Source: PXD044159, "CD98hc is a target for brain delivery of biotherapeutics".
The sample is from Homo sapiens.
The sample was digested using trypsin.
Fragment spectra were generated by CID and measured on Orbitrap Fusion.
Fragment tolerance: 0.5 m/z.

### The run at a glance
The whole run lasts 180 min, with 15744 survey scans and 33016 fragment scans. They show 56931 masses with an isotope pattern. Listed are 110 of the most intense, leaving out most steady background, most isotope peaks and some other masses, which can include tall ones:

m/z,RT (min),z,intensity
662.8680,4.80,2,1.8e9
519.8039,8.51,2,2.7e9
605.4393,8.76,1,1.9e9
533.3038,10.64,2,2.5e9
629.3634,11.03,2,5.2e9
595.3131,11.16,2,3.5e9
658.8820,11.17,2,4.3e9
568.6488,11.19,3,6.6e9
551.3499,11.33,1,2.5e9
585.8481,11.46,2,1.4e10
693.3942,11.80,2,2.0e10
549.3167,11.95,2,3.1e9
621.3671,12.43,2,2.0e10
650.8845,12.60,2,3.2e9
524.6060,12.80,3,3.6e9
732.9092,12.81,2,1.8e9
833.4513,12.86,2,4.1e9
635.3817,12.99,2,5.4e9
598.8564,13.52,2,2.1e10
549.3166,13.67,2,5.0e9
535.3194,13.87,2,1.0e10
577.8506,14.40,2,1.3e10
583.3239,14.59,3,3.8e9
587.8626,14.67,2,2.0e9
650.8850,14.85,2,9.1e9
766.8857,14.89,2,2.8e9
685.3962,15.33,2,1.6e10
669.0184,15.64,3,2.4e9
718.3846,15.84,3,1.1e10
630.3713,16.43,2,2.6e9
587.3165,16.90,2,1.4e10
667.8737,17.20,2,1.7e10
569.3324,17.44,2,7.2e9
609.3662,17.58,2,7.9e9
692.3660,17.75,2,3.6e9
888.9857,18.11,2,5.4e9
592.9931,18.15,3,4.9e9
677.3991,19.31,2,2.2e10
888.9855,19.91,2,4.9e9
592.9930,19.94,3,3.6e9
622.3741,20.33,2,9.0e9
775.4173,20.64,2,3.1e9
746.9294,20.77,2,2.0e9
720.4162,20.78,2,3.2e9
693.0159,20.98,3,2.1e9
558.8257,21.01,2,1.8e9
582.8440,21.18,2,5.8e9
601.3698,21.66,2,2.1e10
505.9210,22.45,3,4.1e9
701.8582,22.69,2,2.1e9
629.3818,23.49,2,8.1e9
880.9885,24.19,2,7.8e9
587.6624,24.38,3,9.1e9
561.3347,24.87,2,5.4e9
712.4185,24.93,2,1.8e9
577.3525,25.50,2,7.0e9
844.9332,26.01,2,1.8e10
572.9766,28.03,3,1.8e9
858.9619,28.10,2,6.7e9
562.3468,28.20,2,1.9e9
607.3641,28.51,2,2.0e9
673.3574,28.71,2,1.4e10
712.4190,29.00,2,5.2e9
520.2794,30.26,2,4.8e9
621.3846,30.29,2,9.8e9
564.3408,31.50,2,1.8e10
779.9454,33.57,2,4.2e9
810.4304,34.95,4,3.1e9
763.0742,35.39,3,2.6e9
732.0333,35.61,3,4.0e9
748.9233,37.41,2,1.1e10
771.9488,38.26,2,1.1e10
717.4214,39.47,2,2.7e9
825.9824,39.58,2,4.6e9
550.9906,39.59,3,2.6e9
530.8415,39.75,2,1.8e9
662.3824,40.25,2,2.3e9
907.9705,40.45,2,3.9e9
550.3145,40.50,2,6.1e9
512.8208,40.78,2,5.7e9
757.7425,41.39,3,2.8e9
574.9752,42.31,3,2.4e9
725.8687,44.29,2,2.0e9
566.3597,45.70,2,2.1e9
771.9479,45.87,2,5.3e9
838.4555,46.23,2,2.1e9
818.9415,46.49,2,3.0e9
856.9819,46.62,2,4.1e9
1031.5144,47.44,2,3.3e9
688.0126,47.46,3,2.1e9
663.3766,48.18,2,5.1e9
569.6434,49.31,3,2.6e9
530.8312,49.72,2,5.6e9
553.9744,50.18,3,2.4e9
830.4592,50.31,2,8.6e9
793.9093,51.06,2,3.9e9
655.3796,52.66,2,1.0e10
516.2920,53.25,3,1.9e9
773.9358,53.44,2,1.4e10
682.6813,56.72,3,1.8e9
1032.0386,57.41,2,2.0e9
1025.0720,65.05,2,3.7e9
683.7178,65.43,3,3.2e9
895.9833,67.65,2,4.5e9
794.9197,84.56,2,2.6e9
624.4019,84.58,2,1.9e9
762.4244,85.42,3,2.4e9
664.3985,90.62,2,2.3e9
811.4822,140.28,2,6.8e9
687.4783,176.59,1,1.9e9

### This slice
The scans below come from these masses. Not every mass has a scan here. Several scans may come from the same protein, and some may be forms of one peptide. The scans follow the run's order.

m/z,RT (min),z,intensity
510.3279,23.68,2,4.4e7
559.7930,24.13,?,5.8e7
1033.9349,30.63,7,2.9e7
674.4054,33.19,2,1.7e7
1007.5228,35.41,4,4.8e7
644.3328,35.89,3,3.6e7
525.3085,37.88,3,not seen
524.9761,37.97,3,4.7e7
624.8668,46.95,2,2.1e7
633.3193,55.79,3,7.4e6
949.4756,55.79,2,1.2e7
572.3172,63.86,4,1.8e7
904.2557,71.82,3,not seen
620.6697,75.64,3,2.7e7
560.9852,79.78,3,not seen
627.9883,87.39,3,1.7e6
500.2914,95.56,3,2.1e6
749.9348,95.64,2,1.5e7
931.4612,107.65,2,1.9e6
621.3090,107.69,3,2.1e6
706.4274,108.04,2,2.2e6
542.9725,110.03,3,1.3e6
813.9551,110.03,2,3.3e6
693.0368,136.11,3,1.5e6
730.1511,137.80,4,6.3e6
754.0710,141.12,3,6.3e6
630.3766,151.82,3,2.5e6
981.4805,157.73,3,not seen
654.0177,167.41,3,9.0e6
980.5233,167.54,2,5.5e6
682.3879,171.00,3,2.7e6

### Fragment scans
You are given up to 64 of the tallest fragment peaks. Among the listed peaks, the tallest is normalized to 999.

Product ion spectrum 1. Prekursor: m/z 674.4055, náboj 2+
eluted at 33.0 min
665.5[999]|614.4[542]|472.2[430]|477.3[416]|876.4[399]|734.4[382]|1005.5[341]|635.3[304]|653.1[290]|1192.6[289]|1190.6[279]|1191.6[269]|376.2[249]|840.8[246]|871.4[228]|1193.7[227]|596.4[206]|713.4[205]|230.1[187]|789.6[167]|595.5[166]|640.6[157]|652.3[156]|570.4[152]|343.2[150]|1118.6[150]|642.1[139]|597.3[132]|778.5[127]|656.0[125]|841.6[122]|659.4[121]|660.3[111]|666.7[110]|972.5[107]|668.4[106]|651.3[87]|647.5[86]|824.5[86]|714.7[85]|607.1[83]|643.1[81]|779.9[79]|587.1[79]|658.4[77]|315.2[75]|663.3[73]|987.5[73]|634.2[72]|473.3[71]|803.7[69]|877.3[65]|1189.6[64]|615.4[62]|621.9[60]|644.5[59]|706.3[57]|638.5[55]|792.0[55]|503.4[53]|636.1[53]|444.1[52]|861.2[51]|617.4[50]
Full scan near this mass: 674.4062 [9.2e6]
Peak assignments: {"y1 +K[+229.1629]": 376.2, "y2 +T": 477.3, "y3 +H": 614.4, "y4 +V": 713.4, "y5 +Y": 876.4, "y6 +E": 1005.5, "y6^2": 503.4, "b1 +[+229.1629]-I": 343.2, "b2 +E": 472.2, "b3 +Y": 635.3, "b4 +V": 734.4, "b5 +H": 871.4, "b6 +T": 972.5, "y6-H2O": 987.5, "b3-H2O": 617.4, "a1": 315.2, "a2": 444.1, "a4": 706.3, "precursor-H2O^2": 665.5, "b2+i": 473.3, "y3+i": 615.4, "b3+i": 636.1, "y5+i": 877.3}
Peptide: [+229.1629]-IEYVHTK[+229.1629]
Match probability: 99%
Source protein: Casein kinase I isoform alpha-like (CSNK1A1L, Q8N752) (or a close relative)

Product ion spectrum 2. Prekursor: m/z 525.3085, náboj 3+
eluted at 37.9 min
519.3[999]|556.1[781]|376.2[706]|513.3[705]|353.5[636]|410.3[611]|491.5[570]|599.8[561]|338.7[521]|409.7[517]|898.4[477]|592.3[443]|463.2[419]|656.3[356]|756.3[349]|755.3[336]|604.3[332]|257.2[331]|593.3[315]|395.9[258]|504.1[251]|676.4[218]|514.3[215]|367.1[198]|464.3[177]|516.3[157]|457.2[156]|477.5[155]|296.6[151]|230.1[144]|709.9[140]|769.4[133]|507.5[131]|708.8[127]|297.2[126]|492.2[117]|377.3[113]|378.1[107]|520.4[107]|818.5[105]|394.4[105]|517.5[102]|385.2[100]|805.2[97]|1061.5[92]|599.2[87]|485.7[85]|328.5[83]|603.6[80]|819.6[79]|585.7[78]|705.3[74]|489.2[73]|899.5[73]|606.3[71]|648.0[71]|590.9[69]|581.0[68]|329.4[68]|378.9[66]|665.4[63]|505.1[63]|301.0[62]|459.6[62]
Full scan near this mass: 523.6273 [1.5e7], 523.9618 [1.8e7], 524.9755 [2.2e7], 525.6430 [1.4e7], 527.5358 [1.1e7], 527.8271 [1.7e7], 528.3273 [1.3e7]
Peak assignments: {"y1 +K[+229.1629]": 376.2, "y2 +S": 463.2, "y4 +YE": 755.3, "y8^2": 604.3, "b1 +[+229.1629]-H": 367.1, "b4 +PQL": 705.3, "b4^2": 353.5, "b5 +L": 818.5, "b5^2": 409.7, "b7^2 +YE": 556.1, "b8^2 +S": 599.2, "b3^2 or y3^2": 296.6, "y6^2 or b6^2": 491.5, "y3 or b3": 592.3, "precursor-H2O^3": 519.3, "y1+i": 377.3}
Peptide: [+229.1629]-HPQLLYESK[+229.1629] at M+1
Match probability: 50%
Could also be: [+229.1629]-HPQ[+0.9840]LLYESK[+229.1629] (30%); none of these (20%)
Source protein: Casein kinase I isoform alpha-like (CSNK1A1L, Q8N752) (or a close relative)

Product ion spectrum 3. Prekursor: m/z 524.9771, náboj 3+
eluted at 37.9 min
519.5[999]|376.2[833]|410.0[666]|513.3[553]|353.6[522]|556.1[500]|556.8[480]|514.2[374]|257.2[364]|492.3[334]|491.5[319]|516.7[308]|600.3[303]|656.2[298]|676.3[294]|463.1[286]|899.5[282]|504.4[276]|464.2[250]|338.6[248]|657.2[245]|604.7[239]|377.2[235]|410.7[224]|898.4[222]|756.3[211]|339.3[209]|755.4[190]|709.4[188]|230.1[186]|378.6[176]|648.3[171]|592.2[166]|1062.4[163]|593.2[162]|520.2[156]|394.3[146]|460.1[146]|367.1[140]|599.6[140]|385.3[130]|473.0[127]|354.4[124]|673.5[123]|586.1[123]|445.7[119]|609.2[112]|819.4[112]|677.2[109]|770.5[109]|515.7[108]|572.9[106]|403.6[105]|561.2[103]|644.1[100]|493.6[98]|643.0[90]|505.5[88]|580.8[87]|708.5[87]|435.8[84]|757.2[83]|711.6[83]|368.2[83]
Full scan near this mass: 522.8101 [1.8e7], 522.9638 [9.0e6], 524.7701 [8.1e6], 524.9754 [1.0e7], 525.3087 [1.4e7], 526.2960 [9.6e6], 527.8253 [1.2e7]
Peak assignments: {"y1 +K[+229.1629]": 376.2, "y2 +S": 463.1, "y4 +YE": 755.4, "b1 +[+229.1629]-H": 367.1, "b4^2 +PQL": 353.6, "b5^2 +L": 410.0, "b7^2 +YE": 556.1, "b8^2 +S": 599.6, "y6^2 or b6^2": 491.5, "y3 or b3": 592.2, "y1+i": 377.2}
Peptide: [+229.1629]-HPQLLYESK[+229.1629]
Match probability: 99%
Source protein: Casein kinase I isoform alpha-like (CSNK1A1L, Q8N752) (or a close relative)

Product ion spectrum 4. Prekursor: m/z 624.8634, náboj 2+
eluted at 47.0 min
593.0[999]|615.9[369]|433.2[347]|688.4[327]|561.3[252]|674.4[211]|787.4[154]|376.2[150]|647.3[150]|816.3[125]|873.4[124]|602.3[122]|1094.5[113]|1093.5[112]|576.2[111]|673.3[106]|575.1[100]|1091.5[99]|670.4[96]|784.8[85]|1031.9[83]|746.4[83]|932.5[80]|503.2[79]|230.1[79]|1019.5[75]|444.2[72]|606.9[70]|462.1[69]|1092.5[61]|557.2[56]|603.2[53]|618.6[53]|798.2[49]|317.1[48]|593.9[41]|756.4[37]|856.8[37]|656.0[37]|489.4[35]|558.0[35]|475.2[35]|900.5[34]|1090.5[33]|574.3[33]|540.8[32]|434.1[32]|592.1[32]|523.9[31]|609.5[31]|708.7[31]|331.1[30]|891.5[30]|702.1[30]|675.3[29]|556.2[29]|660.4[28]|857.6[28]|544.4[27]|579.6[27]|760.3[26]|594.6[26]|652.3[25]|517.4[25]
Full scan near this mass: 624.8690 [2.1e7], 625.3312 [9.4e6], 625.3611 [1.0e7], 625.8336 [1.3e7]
Peak assignments: {"y1 +K[+229.1629]": 376.2, "y2 +G": 433.2, "y3 +Q": 561.3, "y4 +L": 674.4, "y5 +L": 787.4, "y6 +I": 900.5, "b4": 462.1, "b5 +L": 575.1, "b6 +L": 688.4, "b7 +Q": 816.3, "b8 +G": 873.4, "b2-H2O": 230.1, "b3-H2O": 331.1, "b4-H2O": 444.2, "b5-H2O": 557.2, "b6-H2O": 670.4, "precursor-H2O^2": 615.9, "y4+i": 675.3}
Peptide: C[+57.0215]STILLQGK[+229.1629]
Match probability: 99%
Source protein: Sodium/potassium-transporting ATPase subunit alpha-3 (ATP1A3, P13637)

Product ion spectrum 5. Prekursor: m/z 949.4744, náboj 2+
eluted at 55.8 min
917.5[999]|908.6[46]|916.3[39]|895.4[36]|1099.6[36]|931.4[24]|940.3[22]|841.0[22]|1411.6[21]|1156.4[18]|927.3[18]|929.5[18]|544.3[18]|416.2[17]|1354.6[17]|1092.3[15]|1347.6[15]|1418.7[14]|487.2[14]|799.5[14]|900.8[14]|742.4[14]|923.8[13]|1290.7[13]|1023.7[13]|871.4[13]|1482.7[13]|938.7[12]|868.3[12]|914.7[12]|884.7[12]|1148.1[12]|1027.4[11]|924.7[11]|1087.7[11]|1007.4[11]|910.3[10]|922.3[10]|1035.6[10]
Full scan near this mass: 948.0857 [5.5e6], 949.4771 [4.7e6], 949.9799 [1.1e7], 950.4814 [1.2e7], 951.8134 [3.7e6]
Peak assignments: {"y11": 1099.6, "y15": 1411.6, "precursor-H2O^2": 940.3}
Peptide: [+229.1629]-GEAGPTGPMGAM[+15.9949]GPLGPR
Match probability: 90%
Source protein: Collagen alpha-2(V) chain (COL5A2, P05997)

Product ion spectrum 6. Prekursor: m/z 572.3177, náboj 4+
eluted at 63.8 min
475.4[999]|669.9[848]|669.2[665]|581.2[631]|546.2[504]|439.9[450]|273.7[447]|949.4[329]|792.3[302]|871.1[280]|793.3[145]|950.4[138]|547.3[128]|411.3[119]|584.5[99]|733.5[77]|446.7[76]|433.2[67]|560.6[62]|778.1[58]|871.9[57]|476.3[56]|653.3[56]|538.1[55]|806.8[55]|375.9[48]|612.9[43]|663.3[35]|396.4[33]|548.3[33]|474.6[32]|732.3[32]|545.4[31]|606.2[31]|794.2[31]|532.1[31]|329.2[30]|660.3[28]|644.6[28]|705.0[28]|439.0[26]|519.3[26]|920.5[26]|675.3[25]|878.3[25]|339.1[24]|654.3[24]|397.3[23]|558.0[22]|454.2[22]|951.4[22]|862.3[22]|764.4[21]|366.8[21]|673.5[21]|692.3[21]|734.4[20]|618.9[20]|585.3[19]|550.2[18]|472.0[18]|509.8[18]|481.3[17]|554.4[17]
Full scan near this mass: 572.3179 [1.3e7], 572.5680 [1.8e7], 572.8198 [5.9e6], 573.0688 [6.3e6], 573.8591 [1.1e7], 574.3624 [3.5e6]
Peak assignments: {"y2 +GK[+229.1629]": 433.2, "y3 +P[+15.9949]": 546.2, "y3^2": 273.7, "y4 +E": 675.3, "y10^2": 584.5, "y11^2 +G": 612.9, "y12^2 +P[+15.9949]": 669.2, "y13^2 +A": 705.0, "b1 +[+229.1629]-V": 329.2, "b5": 653.3, "b7^2 +PA": 411.3, "b8 +G": 878.3, "b8^2": 439.9, "b9 +A": 949.4, "b9^2": 475.4, "b18^2": 871.1, "y3+i": 547.3, "b5+i": 654.3, "b9+i": 950.4}
Peptide: [+229.1629]-VGPP[+15.9949]GPAGAP[+15.9949]GPAGPLGEP[+15.9949]GK[+229.1629]
Match probability: 70%
Could also be: [+229.1629]-VGP[+15.9949]PGPAGAP[+15.9949]GPAGPLGEP[+15.9949]GK[+229.1629] (5%); none of these (25%)
Source protein: Collagen alpha-2(V) chain (COL5A2, P05997), if the peptide is right

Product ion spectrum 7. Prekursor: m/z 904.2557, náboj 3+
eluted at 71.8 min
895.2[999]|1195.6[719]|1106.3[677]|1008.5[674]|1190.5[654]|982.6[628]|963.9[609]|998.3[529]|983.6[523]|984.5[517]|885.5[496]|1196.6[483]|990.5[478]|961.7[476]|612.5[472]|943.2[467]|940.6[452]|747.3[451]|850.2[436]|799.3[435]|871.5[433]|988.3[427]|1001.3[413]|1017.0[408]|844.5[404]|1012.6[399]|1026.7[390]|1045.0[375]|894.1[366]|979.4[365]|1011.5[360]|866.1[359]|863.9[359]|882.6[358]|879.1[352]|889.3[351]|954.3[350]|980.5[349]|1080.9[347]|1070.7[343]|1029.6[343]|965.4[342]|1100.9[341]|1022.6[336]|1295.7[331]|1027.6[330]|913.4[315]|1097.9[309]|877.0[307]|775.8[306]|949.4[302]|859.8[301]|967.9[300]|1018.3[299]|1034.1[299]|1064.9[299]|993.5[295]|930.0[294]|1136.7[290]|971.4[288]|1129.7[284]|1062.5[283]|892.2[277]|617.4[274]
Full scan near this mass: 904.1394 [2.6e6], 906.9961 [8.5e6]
Peak assignments: none
Peptide: not identified

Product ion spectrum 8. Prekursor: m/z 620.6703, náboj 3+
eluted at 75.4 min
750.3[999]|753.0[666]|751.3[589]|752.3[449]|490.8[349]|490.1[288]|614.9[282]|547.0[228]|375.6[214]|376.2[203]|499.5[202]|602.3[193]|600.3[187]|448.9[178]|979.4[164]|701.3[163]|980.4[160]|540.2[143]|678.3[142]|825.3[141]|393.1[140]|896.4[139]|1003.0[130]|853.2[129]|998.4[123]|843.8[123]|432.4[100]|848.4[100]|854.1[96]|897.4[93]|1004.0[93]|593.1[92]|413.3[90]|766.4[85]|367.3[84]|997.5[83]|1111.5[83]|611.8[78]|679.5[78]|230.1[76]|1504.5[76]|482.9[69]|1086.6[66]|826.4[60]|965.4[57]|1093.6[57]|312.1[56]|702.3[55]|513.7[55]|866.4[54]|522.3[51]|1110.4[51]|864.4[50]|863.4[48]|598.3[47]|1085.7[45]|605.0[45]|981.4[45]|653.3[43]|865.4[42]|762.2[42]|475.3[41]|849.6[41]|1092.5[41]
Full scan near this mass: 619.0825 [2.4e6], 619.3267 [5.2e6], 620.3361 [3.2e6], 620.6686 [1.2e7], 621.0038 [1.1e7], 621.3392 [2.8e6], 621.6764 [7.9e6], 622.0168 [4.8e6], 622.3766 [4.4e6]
Peak assignments: {"y2 +HR": 312.1, "y5 +NQV": 653.3, "y6 +P": 750.3, "y6^2": 375.6, "y7 +L": 863.4, "y7^2": 432.4, "y8^2 +T": 482.9, "b4": 678.3, "b5 +F": 825.3, "b5^2": 413.3, "b6 +A": 896.4, "b6^2": 448.9, "b7 +T": 997.5, "b7^2": 499.5, "b8 +L": 1110.4, "b13^2": 843.8, "y3-H2O": 393.1, "b7-H2O": 979.4, "b7-H2O^2": 490.1, "b8-H2O": 1092.5, "b8-H2O^2": 547.0, "precursor-H2O^3": 614.9, "b4+i": 679.5, "b5+i": 826.4, "b6+i": 897.4}
Peptide: [+229.1629]-EYVGFATLPNQVHR
Match probability: 90%
Source protein: Septin-4 (SEPTIN4, O43236)

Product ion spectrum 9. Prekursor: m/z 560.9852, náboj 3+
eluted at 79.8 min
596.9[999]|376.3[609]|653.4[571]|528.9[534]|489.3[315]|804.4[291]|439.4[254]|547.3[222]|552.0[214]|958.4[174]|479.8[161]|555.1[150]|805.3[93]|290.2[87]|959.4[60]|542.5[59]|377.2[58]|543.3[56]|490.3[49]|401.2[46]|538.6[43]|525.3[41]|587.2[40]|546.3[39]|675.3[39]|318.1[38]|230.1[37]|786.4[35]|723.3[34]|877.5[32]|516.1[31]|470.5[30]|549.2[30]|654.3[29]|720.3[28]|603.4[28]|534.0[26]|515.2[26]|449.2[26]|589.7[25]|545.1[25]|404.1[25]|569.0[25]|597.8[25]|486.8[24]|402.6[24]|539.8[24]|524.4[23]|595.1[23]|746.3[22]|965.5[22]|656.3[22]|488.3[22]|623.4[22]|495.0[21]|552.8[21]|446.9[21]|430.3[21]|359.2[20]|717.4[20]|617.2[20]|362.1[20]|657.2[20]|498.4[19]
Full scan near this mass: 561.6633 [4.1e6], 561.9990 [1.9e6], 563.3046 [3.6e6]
Peak assignments: {"y1 +K[+229.1629]": 376.3, "y2 +L": 489.3, "y6": 877.5, "y6^2": 439.4, "b4": 675.3, "b5 +E": 804.4, "b7 +PG": 958.4, "b7^2": 479.8, "b9^2 +YA": 596.9, "b10^2 +L": 653.4, "y1-NH3": 359.2, "precursor-H2O^3": 555.1, "y1+i": 377.2, "y2+i": 490.3, "b5+i": 805.3, "b7+i": 959.4}
Peptide: [+229.1629]-ALTC[+57.0215]EPGYALK[+229.1629]
Match probability: 99%
Source protein: Fibulin-2 (FBLN2, P98095)

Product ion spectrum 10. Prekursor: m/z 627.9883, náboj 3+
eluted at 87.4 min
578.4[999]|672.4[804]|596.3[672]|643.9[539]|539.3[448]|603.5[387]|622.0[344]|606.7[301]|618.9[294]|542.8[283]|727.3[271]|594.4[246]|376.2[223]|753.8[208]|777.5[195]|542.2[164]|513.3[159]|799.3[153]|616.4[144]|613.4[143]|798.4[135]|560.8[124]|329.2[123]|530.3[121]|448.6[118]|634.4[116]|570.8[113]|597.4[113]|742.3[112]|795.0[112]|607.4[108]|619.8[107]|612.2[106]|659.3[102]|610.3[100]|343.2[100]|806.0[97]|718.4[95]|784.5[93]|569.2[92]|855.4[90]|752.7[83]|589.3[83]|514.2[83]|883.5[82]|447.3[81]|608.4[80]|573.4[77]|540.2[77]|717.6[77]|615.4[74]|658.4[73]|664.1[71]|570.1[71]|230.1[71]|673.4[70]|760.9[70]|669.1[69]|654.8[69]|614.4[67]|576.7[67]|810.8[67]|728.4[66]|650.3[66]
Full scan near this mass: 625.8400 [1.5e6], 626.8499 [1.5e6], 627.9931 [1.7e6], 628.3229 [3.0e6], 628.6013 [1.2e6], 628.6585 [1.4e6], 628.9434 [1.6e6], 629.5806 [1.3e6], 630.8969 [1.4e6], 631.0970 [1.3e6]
Peak assignments: {"y3 +GPR": 329.2, "y5 +PL": 539.3, "y6 +G": 596.3, "y7 +M": 727.3, "y8 +A": 798.4, "y9 +G": 855.4, "y11^2 +PM": 542.2, "y12^2 +G": 570.8, "b6": 742.3, "b7 +G": 799.3, "b11^2": 578.4, "b12^2 +M": 643.9, "b13^2 +G": 672.4, "b15^2 +PL": 777.5, "b16^2 +G": 806.0, "b11-H2O^2": 569.2, "precursor-H2O^3": 622.0, "y5+i": 540.2, "y6+i": 597.4, "y7+i": 728.4}
Peptide: [+229.1629]-GEAGPTGPMGAMGPLGPR
Match probability: 90%
Source protein: Collagen alpha-2(V) chain (COL5A2, P05997)

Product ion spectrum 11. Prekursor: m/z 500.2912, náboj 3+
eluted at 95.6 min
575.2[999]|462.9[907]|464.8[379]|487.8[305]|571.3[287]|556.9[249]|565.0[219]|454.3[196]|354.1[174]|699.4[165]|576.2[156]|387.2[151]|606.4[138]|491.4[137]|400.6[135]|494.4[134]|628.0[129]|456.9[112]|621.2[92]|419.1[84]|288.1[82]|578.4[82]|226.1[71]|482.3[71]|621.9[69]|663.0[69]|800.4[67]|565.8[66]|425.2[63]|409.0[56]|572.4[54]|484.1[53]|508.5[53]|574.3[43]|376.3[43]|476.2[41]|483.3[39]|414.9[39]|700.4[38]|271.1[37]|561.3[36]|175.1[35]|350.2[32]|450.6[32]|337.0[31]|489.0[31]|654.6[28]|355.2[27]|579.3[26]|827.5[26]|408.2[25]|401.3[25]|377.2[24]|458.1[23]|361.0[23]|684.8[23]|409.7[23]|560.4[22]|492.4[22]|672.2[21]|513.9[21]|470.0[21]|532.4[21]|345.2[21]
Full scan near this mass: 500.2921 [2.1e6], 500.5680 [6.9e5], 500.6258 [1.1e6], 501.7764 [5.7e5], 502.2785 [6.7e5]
Peak assignments: {"y1 +R": 175.1, "y2 +I": 288.1, "y3 +V": 387.2, "y5 +AL": 571.3, "y6 +Q": 699.4, "y6^2": 350.2, "y7 +Q": 827.5, "y8^2 +P": 462.9, "b1 +[+229.1629]-N[+0.9840]": 345.2, "b2 +M": 476.2, "b3 +V": 575.2, "b4 +P": 672.2, "b5 +Q": 800.4, "b5^2": 400.6, "b6^2 +Q": 464.8, "b8^2 +AL": 556.9, "b9^2 +V": 606.4, "y2-NH3": 271.1, "y4-H2O": 482.3, "b7-H2O^2": 491.4, "precursor-H2O^3": 494.4, "y5+i": 572.4, "b3+i": 576.2, "y6+i": 700.4}
Peptide: [+229.1629]-N[+0.9840]MVPQQALVIR
Match probability: 98%
Source protein: Sodium/potassium-transporting ATPase subunit alpha-3 (ATP1A3, P13637) (or a close relative)

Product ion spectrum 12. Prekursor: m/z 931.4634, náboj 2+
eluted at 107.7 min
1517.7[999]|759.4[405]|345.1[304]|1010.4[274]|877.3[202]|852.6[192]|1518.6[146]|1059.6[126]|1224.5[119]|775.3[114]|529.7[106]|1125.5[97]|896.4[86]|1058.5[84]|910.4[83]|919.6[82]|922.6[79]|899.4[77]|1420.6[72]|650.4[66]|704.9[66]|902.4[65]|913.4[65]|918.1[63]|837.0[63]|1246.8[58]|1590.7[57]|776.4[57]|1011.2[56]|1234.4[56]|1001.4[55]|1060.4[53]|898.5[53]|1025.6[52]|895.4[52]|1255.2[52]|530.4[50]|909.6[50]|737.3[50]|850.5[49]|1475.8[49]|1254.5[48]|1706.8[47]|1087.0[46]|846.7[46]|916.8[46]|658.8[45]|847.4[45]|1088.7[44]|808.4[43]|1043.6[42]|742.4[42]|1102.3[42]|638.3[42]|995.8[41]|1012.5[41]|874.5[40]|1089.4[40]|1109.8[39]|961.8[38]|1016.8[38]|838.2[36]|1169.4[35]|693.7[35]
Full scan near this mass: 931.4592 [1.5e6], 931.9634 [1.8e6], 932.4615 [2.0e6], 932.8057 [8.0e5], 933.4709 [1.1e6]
Peak assignments: {"y7": 850.5, "y8 +C[+57.0215]": 1010.4, "y9 +D": 1125.5, "y10 +V": 1224.5, "y13 +PPV": 1517.7, "y13^2": 759.4, "b1 +[+229.1629]-D": 345.1, "b4 +PPV": 638.3, "b5 +V": 737.3, "b6 +D": 852.6, "b7 +C[+57.0215]": 1012.5, "b12": 1590.7, "precursor-H2O^2": 922.6, "y8+i": 1011.2, "y13+i": 1518.6}
Peptide: [+229.1629]-DPPVVDC[+57.0215]TC[+57.0215]FGLPR
Match probability: 99%
Source protein: Vesicular glutamate transporter 1 (SLC17A7, Q9P2U7)

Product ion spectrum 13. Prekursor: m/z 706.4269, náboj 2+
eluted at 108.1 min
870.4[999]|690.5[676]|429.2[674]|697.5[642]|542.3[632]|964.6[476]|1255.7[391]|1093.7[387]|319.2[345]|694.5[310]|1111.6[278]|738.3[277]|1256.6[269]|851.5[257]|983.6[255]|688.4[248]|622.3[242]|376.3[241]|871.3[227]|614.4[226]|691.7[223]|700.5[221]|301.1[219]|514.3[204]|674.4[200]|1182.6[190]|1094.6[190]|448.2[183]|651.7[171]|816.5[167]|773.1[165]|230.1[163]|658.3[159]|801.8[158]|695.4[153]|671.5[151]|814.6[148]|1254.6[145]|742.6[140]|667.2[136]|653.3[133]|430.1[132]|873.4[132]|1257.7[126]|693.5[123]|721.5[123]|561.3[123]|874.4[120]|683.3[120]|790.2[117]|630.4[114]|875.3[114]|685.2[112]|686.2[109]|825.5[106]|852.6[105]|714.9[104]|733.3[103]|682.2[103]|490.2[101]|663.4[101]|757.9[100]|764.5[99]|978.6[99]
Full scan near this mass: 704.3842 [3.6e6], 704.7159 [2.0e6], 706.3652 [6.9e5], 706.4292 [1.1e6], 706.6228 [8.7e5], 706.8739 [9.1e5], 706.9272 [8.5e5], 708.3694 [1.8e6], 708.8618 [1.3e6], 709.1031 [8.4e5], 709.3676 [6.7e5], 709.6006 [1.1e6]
Peak assignments: {"y3 +SGR": 319.2, "y4 +Q[+0.9840]": 448.2, "y5 +L": 561.3, "y6 +L": 674.4, "y8 +PV": 870.4, "y9 +L": 983.6, "y10 +Q": 1111.6, "b1 +[+229.1629]-A": 301.1, "b2 +Q": 429.2, "b3 +L": 542.3, "b5 +PV": 738.3, "b6 +L": 851.5, "b7 +L": 964.6, "b8 +Q[+0.9840]": 1093.7, "b4-NH3": 622.3, "a3": 514.3, "precursor-H2O^2": 697.5, "b2+i": 430.1, "b6+i": 852.6, "y8+i": 871.3}
Peptide: [+229.1629]-AQLPVLLQ[+0.9840]SGR
Match probability: 99%
Source protein: Collagen alpha-1(XXI) chain (COL21A1, Q96P44)

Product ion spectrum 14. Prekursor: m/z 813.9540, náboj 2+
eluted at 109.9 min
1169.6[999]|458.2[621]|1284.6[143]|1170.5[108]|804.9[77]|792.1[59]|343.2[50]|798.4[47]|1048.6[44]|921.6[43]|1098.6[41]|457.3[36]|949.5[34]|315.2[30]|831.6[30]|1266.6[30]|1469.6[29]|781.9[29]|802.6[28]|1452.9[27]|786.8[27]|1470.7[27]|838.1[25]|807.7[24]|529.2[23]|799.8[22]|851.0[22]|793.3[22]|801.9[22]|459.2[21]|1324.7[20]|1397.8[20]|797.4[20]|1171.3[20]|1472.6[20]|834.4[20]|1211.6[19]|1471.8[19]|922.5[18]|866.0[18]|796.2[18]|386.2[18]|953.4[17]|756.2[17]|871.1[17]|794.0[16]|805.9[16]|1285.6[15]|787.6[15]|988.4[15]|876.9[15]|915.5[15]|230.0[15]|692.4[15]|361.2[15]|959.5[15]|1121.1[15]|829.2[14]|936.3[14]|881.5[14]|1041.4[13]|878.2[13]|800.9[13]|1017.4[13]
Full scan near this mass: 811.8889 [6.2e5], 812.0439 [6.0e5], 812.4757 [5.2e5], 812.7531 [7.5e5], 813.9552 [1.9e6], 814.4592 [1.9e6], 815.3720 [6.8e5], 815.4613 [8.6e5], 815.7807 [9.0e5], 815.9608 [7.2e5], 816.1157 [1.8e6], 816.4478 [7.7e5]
Peak assignments: {"y9": 1098.6, "y10 +A": 1169.6, "y11 +N[+0.9840]": 1284.6, "b1 +[+229.1629]-L": 343.2, "b2 +N[+0.9840]": 458.2, "b3 +A": 529.2, "b7": 949.5, "b8 +V": 1048.6, "b10 +YL": 1324.7, "b11 +Q": 1452.9, "y11-H2O": 1266.6, "a1": 315.2, "a7": 921.6, "precursor-H2O^2": 804.9, "b2+i": 459.2, "y10+i": 1170.5, "y11+i": 1285.6}
Peptide: [+229.1629]-LN[+0.9840]AYTGVVYLQR
Match probability: 98%
Source protein: Fibulin-2 (FBLN2, P98095)

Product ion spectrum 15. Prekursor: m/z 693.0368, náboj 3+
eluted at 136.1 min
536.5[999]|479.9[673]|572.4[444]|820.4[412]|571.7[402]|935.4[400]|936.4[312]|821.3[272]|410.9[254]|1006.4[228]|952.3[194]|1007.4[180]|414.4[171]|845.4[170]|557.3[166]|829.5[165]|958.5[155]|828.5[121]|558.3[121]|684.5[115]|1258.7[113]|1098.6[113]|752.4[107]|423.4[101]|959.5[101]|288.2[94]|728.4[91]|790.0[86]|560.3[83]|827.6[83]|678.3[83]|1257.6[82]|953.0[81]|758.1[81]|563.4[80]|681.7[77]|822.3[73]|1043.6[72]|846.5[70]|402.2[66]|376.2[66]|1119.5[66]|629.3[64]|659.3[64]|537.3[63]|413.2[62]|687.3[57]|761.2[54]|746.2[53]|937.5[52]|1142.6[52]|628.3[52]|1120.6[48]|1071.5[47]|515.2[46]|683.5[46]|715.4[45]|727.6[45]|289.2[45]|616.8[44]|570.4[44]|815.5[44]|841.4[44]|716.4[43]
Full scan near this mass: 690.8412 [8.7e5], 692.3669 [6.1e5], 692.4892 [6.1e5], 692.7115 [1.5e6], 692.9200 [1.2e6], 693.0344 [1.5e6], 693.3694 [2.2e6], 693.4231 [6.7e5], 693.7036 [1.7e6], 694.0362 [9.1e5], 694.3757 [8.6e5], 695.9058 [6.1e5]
Peak assignments: {"y2 +LR": 288.2, "y4 +FQ": 563.4, "y6 +PC[+57.0215]": 820.4, "y6^2": 410.9, "y7 +D": 935.4, "y8 +A": 1006.4, "y9 +L": 1119.5, "y9^2": 560.3, "y10^2 +L": 616.8, "b4": 659.3, "b5 +S": 746.2, "b6 +V": 845.4, "b6^2": 423.4, "b7 +L": 958.5, "b7^2": 479.9, "b8 +L": 1071.5, "b8^2": 536.5, "b9 +A": 1142.6, "b9^2": 571.7, "b10 +D": 1257.6, "b10^2": 629.3, "b11^2 +P": 678.3, "b12^2 +C[+57.0215]": 758.1, "b15^2 +FQL": 952.3, "b5-H2O": 728.4, "y6+i": 821.3, "b6+i": 846.5, "b7+i": 959.5, "y8+i": 1007.4, "y9+i": 1120.6}
Peptide: [+229.1629]-EQATSVLLADPC[+57.0215]FQLR
Match probability: 99%
Source protein: E3 ubiquitin-protein ligase RNF123 (RNF123, Q5XPI4)

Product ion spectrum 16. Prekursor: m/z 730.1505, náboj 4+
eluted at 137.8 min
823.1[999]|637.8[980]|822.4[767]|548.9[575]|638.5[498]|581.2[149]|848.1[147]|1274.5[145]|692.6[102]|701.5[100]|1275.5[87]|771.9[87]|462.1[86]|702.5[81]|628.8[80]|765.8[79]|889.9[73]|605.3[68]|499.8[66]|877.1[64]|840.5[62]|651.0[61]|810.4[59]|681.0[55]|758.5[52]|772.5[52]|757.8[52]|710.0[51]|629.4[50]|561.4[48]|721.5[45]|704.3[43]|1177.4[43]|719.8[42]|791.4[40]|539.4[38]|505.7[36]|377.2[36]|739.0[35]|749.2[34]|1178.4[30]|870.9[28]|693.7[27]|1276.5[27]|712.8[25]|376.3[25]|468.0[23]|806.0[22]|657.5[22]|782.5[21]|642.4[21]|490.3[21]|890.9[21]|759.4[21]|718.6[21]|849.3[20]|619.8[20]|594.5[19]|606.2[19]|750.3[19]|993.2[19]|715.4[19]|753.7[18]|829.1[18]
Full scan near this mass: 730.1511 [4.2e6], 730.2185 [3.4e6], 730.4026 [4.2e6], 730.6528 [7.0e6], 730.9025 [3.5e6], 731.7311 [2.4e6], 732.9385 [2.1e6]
Peak assignments: {"y3 +SDR": 377.2, "y4 +L": 490.3, "y5 +D": 605.3, "y6 +V": 704.3, "y7 +S": 791.4, "y11": 1177.4, "y12 +P": 1274.5, "y12^2": 637.8, "b10^2": 701.5, "b12^2 +IE": 822.4, "b12^3": 548.9, "b13^3 +P": 581.2, "b19^3": 771.9, "b21^3 +DL": 848.1, "b10-H2O^2": 692.6, "y5+i": 606.2, "y11+i": 1178.4, "y12+i": 1275.5}
Peptide: [+229.1629]-LRVEHLPLLTIEPPSDSSVDLSDR
Match probability: 99%
Source protein: IQ motif and SEC7 domain-containing protein 1 (IQSEC1, Q6DN90)

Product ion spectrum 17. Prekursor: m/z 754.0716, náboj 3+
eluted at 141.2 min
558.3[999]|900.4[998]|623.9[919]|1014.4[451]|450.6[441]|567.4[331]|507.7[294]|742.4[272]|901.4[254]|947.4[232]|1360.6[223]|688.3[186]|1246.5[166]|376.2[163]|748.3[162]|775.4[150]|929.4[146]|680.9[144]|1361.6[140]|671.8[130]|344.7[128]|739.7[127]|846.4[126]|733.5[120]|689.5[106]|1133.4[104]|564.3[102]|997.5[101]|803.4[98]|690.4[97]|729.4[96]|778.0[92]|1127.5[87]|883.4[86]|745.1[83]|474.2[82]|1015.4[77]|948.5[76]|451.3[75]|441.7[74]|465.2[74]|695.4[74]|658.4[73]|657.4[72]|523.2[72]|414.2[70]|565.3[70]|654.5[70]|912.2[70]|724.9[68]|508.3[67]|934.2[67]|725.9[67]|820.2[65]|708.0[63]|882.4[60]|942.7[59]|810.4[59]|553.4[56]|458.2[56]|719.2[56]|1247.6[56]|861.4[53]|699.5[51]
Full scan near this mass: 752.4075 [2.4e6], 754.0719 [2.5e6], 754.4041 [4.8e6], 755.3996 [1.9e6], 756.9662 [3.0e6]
Peak assignments: {"y1 +K[+229.1629]": 376.2, "y4 +PSQ": 688.3, "y4^2": 344.7, "y5 +D": 803.4, "y6 +P": 900.4, "y6^2": 450.6, "y7 +N": 1014.4, "y7^2": 507.7, "y8 +L": 1127.5, "y8^2": 564.3, "y9^2 +W": 657.4, "y10^2 +T": 708.0, "b5": 775.4, "b6 +A": 846.4, "b7 +T": 947.4, "b7^2": 474.2, "b8 +W": 1133.4, "b8^2": 567.4, "b9 +L": 1246.5, "b9^2": 623.9, "b10 +N": 1360.6, "b10^2": 680.9, "b11^2 +P": 729.4, "y6-H2O": 882.4, "y6-NH3": 883.4, "y7-NH3": 997.5, "b7-H2O": 929.4, "b8-H2O^2": 558.3, "b10-H2O^2": 671.8, "b12-H2O^2": 778.0, "precursor-H2O^3": 748.3, "y4+i": 689.5, "y6+i": 901.4, "b7+i": 948.5, "y7+i": 1015.4, "b9+i": 1247.6, "b10+i": 1361.6}
Peptide: [+229.1629]-YPDAVATWLNPDPSQK[+229.1629]
Match probability: 99%
Source protein: Osteopontin (SPP1, P10451)

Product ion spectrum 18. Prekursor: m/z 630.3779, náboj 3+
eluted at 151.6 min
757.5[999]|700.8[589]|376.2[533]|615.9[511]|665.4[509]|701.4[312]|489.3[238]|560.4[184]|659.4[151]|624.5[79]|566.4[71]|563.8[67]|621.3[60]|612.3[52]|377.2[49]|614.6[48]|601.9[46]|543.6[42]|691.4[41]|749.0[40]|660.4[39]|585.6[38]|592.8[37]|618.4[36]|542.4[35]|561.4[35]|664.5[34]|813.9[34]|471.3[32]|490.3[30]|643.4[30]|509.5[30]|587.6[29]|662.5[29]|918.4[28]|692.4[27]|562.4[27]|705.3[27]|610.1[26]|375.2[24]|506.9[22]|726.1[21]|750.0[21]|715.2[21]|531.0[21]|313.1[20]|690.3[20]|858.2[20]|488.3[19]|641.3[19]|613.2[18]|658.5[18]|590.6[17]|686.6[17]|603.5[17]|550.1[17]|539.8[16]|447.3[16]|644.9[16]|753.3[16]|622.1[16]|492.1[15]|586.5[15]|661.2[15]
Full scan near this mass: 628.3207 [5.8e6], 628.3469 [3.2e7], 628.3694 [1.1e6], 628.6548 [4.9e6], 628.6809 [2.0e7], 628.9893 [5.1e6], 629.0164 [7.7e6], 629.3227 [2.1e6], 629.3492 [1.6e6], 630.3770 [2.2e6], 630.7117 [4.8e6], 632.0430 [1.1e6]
Peak assignments: {"y1 +K[+229.1629]": 376.2, "y2 +L": 489.3, "y3 +A": 560.4, "y4 +V": 659.4, "b6": 918.4, "b9^2 +VNV": 615.9, "b10^2 +V": 665.4, "b11^2 +A": 700.8, "b12^2 +L": 757.5, "y1+i": 377.2, "y2+i": 490.3, "y3+i": 561.4, "y4+i": 660.4}
Peptide: [+229.1629]-PGEEYIVNVVALK[+229.1629]
Match probability: 99%
Source protein: Tenascin-R (TNR, Q92752)

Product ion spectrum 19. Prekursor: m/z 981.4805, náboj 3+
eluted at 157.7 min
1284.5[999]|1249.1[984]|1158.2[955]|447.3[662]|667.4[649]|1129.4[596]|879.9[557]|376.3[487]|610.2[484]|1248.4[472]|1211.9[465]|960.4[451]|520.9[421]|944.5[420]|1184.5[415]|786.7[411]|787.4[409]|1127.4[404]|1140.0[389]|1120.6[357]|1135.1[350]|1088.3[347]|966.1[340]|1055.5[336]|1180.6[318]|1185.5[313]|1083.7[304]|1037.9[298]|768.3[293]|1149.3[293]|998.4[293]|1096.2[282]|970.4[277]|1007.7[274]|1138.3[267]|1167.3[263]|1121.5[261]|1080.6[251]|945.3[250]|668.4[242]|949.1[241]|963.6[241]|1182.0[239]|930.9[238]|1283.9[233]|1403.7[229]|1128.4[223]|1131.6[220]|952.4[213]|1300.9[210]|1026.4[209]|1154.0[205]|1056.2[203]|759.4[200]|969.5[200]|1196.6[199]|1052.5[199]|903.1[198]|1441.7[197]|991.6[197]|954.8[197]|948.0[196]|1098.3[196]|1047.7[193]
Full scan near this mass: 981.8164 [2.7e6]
Peak assignments: {"y1 +K[+229.1629]": 376.3, "y2 +A": 447.3, "y3 +Y": 610.2, "y4 +G": 667.4, "y5 +T": 768.3, "y7 +WT": 1055.5, "b6": 998.4, "b7 +E": 1127.4, "b11^2": 786.7, "b13^2 +WE": 944.5, "b14^2 +W": 1037.9, "b15^2 +T": 1088.3, "b16^2 +T": 1138.3, "b18^2 +GY": 1249.1, "b19^2 +A": 1284.5, "b16-H2O^2": 1129.4, "b17-H2O^2": 1158.2, "a6": 970.4, "y12^2 or b12^2": 879.9, "y8 or b8": 1184.5, "y4+i": 668.4, "b7+i": 1128.4}
Peptide: [+229.1629]-EPWVEQEGPQYWEWTTGYAK[+229.1629]
Match probability: 90%
Source protein: HLA class I histocompatibility antigen, alpha chain F (HLA-F, P30511)

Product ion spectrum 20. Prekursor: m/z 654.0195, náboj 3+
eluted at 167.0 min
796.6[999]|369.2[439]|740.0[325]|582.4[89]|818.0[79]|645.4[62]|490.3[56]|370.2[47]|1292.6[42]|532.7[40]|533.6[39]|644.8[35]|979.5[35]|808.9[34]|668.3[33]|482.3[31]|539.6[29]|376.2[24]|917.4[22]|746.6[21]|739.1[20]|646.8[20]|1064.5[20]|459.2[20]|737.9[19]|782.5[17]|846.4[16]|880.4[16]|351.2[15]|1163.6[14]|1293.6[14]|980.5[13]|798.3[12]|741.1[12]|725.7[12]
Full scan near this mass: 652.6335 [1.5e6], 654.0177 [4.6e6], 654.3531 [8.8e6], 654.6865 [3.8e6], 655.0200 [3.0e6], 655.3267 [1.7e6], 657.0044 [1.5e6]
Peak assignments: {"y3 +PPR": 369.2, "y4 +I": 482.3, "y5 +W": 668.3, "b6": 846.4, "b7 +A": 917.4, "b8 +F": 1064.5, "b8^2": 532.7, "b9 +V": 1163.6, "b9^2": 582.4, "b10 +E": 1292.6, "b11^2 +W": 740.0, "b12^2 +I": 796.6, "y3+i": 370.2, "b10+i": 1293.6}
Peptide: [+229.1629]-DVSDTVAFVEWIPPR
Match probability: 99%
Source protein: Tenascin-R (TNR, Q92752)

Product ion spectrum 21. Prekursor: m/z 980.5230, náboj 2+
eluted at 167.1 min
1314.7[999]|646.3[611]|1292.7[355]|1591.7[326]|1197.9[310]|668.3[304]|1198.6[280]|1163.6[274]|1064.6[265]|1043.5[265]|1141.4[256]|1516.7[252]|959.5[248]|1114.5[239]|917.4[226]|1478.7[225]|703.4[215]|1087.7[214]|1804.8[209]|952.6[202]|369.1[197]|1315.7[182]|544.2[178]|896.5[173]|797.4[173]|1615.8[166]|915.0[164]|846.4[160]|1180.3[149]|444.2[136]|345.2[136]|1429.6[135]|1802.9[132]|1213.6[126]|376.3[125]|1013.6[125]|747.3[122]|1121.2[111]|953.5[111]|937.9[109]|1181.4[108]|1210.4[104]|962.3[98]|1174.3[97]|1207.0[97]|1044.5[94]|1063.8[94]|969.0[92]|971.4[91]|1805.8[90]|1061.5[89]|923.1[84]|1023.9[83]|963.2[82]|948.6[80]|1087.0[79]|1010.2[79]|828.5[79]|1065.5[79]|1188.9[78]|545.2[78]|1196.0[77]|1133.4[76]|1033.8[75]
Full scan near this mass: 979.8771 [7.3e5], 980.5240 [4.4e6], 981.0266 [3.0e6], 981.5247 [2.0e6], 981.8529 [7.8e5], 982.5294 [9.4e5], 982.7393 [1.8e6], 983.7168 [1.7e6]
The same neutral mass as scan 20, in a different charge state and at about the same time. Recurring here: that scan's b6, b7, b8, b9, b10, y3 and y5.
Peak assignments: {"y3 +PPR": 369.1, "y5 +WI": 668.3, "y6 +E": 797.4, "y7 +V": 896.5, "y8 +F": 1043.5, "y9 +A": 1114.5, "y10 +V": 1213.6, "y11 +T": 1314.7, "y12 +D": 1429.6, "y13 +S": 1516.7, "y14 +V": 1615.8, "b1 +[+229.1629]-D": 345.2, "b2 +V": 444.2, "b4 +SD": 646.3, "b5 +T": 747.3, "b6 +V": 846.4, "b7 +A": 917.4, "b8 +F": 1064.6, "b9 +V": 1163.6, "b10 +E": 1292.7, "b11 +W": 1478.7, "b12 +I": 1591.7, "b6-H2O": 828.5, "precursor-H2O^2": 971.4, "y8+i": 1044.5, "b8+i": 1065.5, "y11+i": 1315.7}
Peptide: [+229.1629]-DVSDTVAFVEWIPPR
Match probability: 99%
Source protein: Tenascin-R (TNR, Q92752)

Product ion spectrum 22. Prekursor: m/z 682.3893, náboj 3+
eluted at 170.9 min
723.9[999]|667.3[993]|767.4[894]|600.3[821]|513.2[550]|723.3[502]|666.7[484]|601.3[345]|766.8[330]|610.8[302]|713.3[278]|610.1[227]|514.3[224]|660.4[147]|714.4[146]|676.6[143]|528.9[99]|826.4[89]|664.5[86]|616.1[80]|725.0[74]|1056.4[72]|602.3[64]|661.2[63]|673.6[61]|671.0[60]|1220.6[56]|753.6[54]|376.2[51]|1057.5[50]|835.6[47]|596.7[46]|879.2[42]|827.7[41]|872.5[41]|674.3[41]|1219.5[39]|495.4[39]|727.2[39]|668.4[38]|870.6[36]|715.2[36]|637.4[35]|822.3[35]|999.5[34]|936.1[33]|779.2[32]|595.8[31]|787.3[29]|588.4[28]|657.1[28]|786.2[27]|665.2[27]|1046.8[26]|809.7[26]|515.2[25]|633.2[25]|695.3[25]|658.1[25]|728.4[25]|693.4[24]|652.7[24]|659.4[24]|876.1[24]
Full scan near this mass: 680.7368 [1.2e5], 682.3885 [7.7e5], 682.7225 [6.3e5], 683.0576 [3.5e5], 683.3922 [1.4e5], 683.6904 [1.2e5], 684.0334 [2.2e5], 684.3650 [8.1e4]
Peak assignments: {"y4": 513.2, "y5 +S": 600.3, "y6 +L": 713.3, "y7 +L": 826.4, "y10^2 +EGY": 588.4, "y12^2 +PL": 693.4, "b4": 660.4, "b6 +PL": 870.6, "b7 +E": 999.5, "b8 +G": 1056.4, "b8^2": 528.9, "b9 +Y": 1219.5, "b9^2": 610.8, "b10^2 +L": 667.3, "b11^2 +L": 723.3, "b12^2 +S": 766.8, "y6-H2O": 695.3, "precursor-H2O^3": 676.6, "y4+i": 514.3, "y5+i": 601.3, "b4+i": 661.2, "y6+i": 714.4, "b8+i": 1057.5}
Peptide: [+229.1629]-TTDIPLEGYLLSPIQR
Match probability: 99%
Source protein: Phosphatidylinositol 3,4,5-trisphosphate-dependent Rac exchanger 1 protein (PREX1, Q8TCU6)

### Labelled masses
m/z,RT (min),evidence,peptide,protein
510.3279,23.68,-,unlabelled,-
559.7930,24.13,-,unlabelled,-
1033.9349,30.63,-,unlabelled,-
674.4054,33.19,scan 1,[+229.1629]-IEYVHTK[+229.1629],CSNK1A1L (or a close relative)
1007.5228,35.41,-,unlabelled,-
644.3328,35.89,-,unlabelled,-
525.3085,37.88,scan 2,[+229.1629]-HPQLLYESK[+229.1629] at M+1 (uncertain),CSNK1A1L (or a close relative)
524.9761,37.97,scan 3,[+229.1629]-HPQLLYESK[+229.1629],CSNK1A1L (or a close relative)
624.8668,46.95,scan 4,C[+57.0215]STILLQGK[+229.1629],ATP1A3
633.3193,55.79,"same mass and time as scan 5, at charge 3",[+229.1629]-GEAGPTGPMGAM[+15.9949]GPLGPR,COL5A2
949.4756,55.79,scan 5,[+229.1629]-GEAGPTGPMGAM[+15.9949]GPLGPR,COL5A2
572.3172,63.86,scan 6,[+229.1629]-VGPP[+15.9949]GPAGAP[+15.9949]GPAGPLGEP[+15.9949]GK[+229.1629] (uncertain),"COL5A2, if the peptide is right"
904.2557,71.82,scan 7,unlabelled,-
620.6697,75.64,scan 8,[+229.1629]-EYVGFATLPNQVHR,SEPTIN4
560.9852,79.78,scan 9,[+229.1629]-ALTC[+57.0215]EPGYALK[+229.1629],FBLN2
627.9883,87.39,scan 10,[+229.1629]-GEAGPTGPMGAMGPLGPR,COL5A2
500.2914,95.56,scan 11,[+229.1629]-N[+0.9840]MVPQQALVIR,ATP1A3 (or a close relative)
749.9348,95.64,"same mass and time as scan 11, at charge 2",[+229.1629]-N[+0.9840]MVPQQALVIR,ATP1A3 (or a close relative)
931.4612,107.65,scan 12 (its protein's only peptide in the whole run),[+229.1629]-DPPVVDC[+57.0215]TC[+57.0215]FGLPR,SLC17A7 (rests on one peptide)
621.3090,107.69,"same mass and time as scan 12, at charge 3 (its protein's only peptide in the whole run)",[+229.1629]-DPPVVDC[+57.0215]TC[+57.0215]FGLPR,SLC17A7 (rests on one peptide)
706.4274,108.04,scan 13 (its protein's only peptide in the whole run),[+229.1629]-AQLPVLLQ[+0.9840]SGR,COL21A1 (rests on one peptide)
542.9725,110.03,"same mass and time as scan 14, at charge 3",[+229.1629]-LN[+0.9840]AYTGVVYLQR,FBLN2
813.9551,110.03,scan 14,[+229.1629]-LN[+0.9840]AYTGVVYLQR,FBLN2
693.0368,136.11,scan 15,[+229.1629]-EQATSVLLADPC[+57.0215]FQLR,RNF123
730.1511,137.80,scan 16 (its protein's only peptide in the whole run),[+229.1629]-LRVEHLPLLTIEPPSDSSVDLSDR,IQSEC1 (rests on one peptide)
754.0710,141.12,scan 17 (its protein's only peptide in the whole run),[+229.1629]-YPDAVATWLNPDPSQK[+229.1629],SPP1 (rests on one peptide)
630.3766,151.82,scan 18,[+229.1629]-PGEEYIVNVVALK[+229.1629],TNR
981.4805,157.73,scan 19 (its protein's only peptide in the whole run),[+229.1629]-EPWVEQEGPQYWEWTTGYAK[+229.1629],HLA-F (rests on one peptide)
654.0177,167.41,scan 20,[+229.1629]-DVSDTVAFVEWIPPR,TNR
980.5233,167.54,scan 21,[+229.1629]-DVSDTVAFVEWIPPR,TNR
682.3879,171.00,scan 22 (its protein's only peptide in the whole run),[+229.1629]-TTDIPLEGYLLSPIQR,PREX1 (rests on one peptide)

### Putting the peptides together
- Scans 1, 2 and 3: 2 peptides of Casein kinase I isoform alpha-like (CSNK1A1L, Q8N752). These scans cover residues 54-62 and 124-130 of its 337 residues. Each could also come from a close relative.
- Scans 4 and 11: 2 peptides of Sodium/potassium-transporting ATPase subunit alpha-3 (ATP1A3, P13637). These scans cover residues 153-163 and 508-516 of its 1013 residues. 1 of the peptides could also come from a close relative.
- Scans 9 and 14: 2 peptides of Fibulin-2 (FBLN2, P98095). These scans cover residues 748-758 and 1135-1146 of its 1184 residues.
- Scans 18, 20 and 21: 2 peptides of Tenascin-R (TNR, Q92752). These scans cover residues 476-488 and 514-528 of its 1358 residues.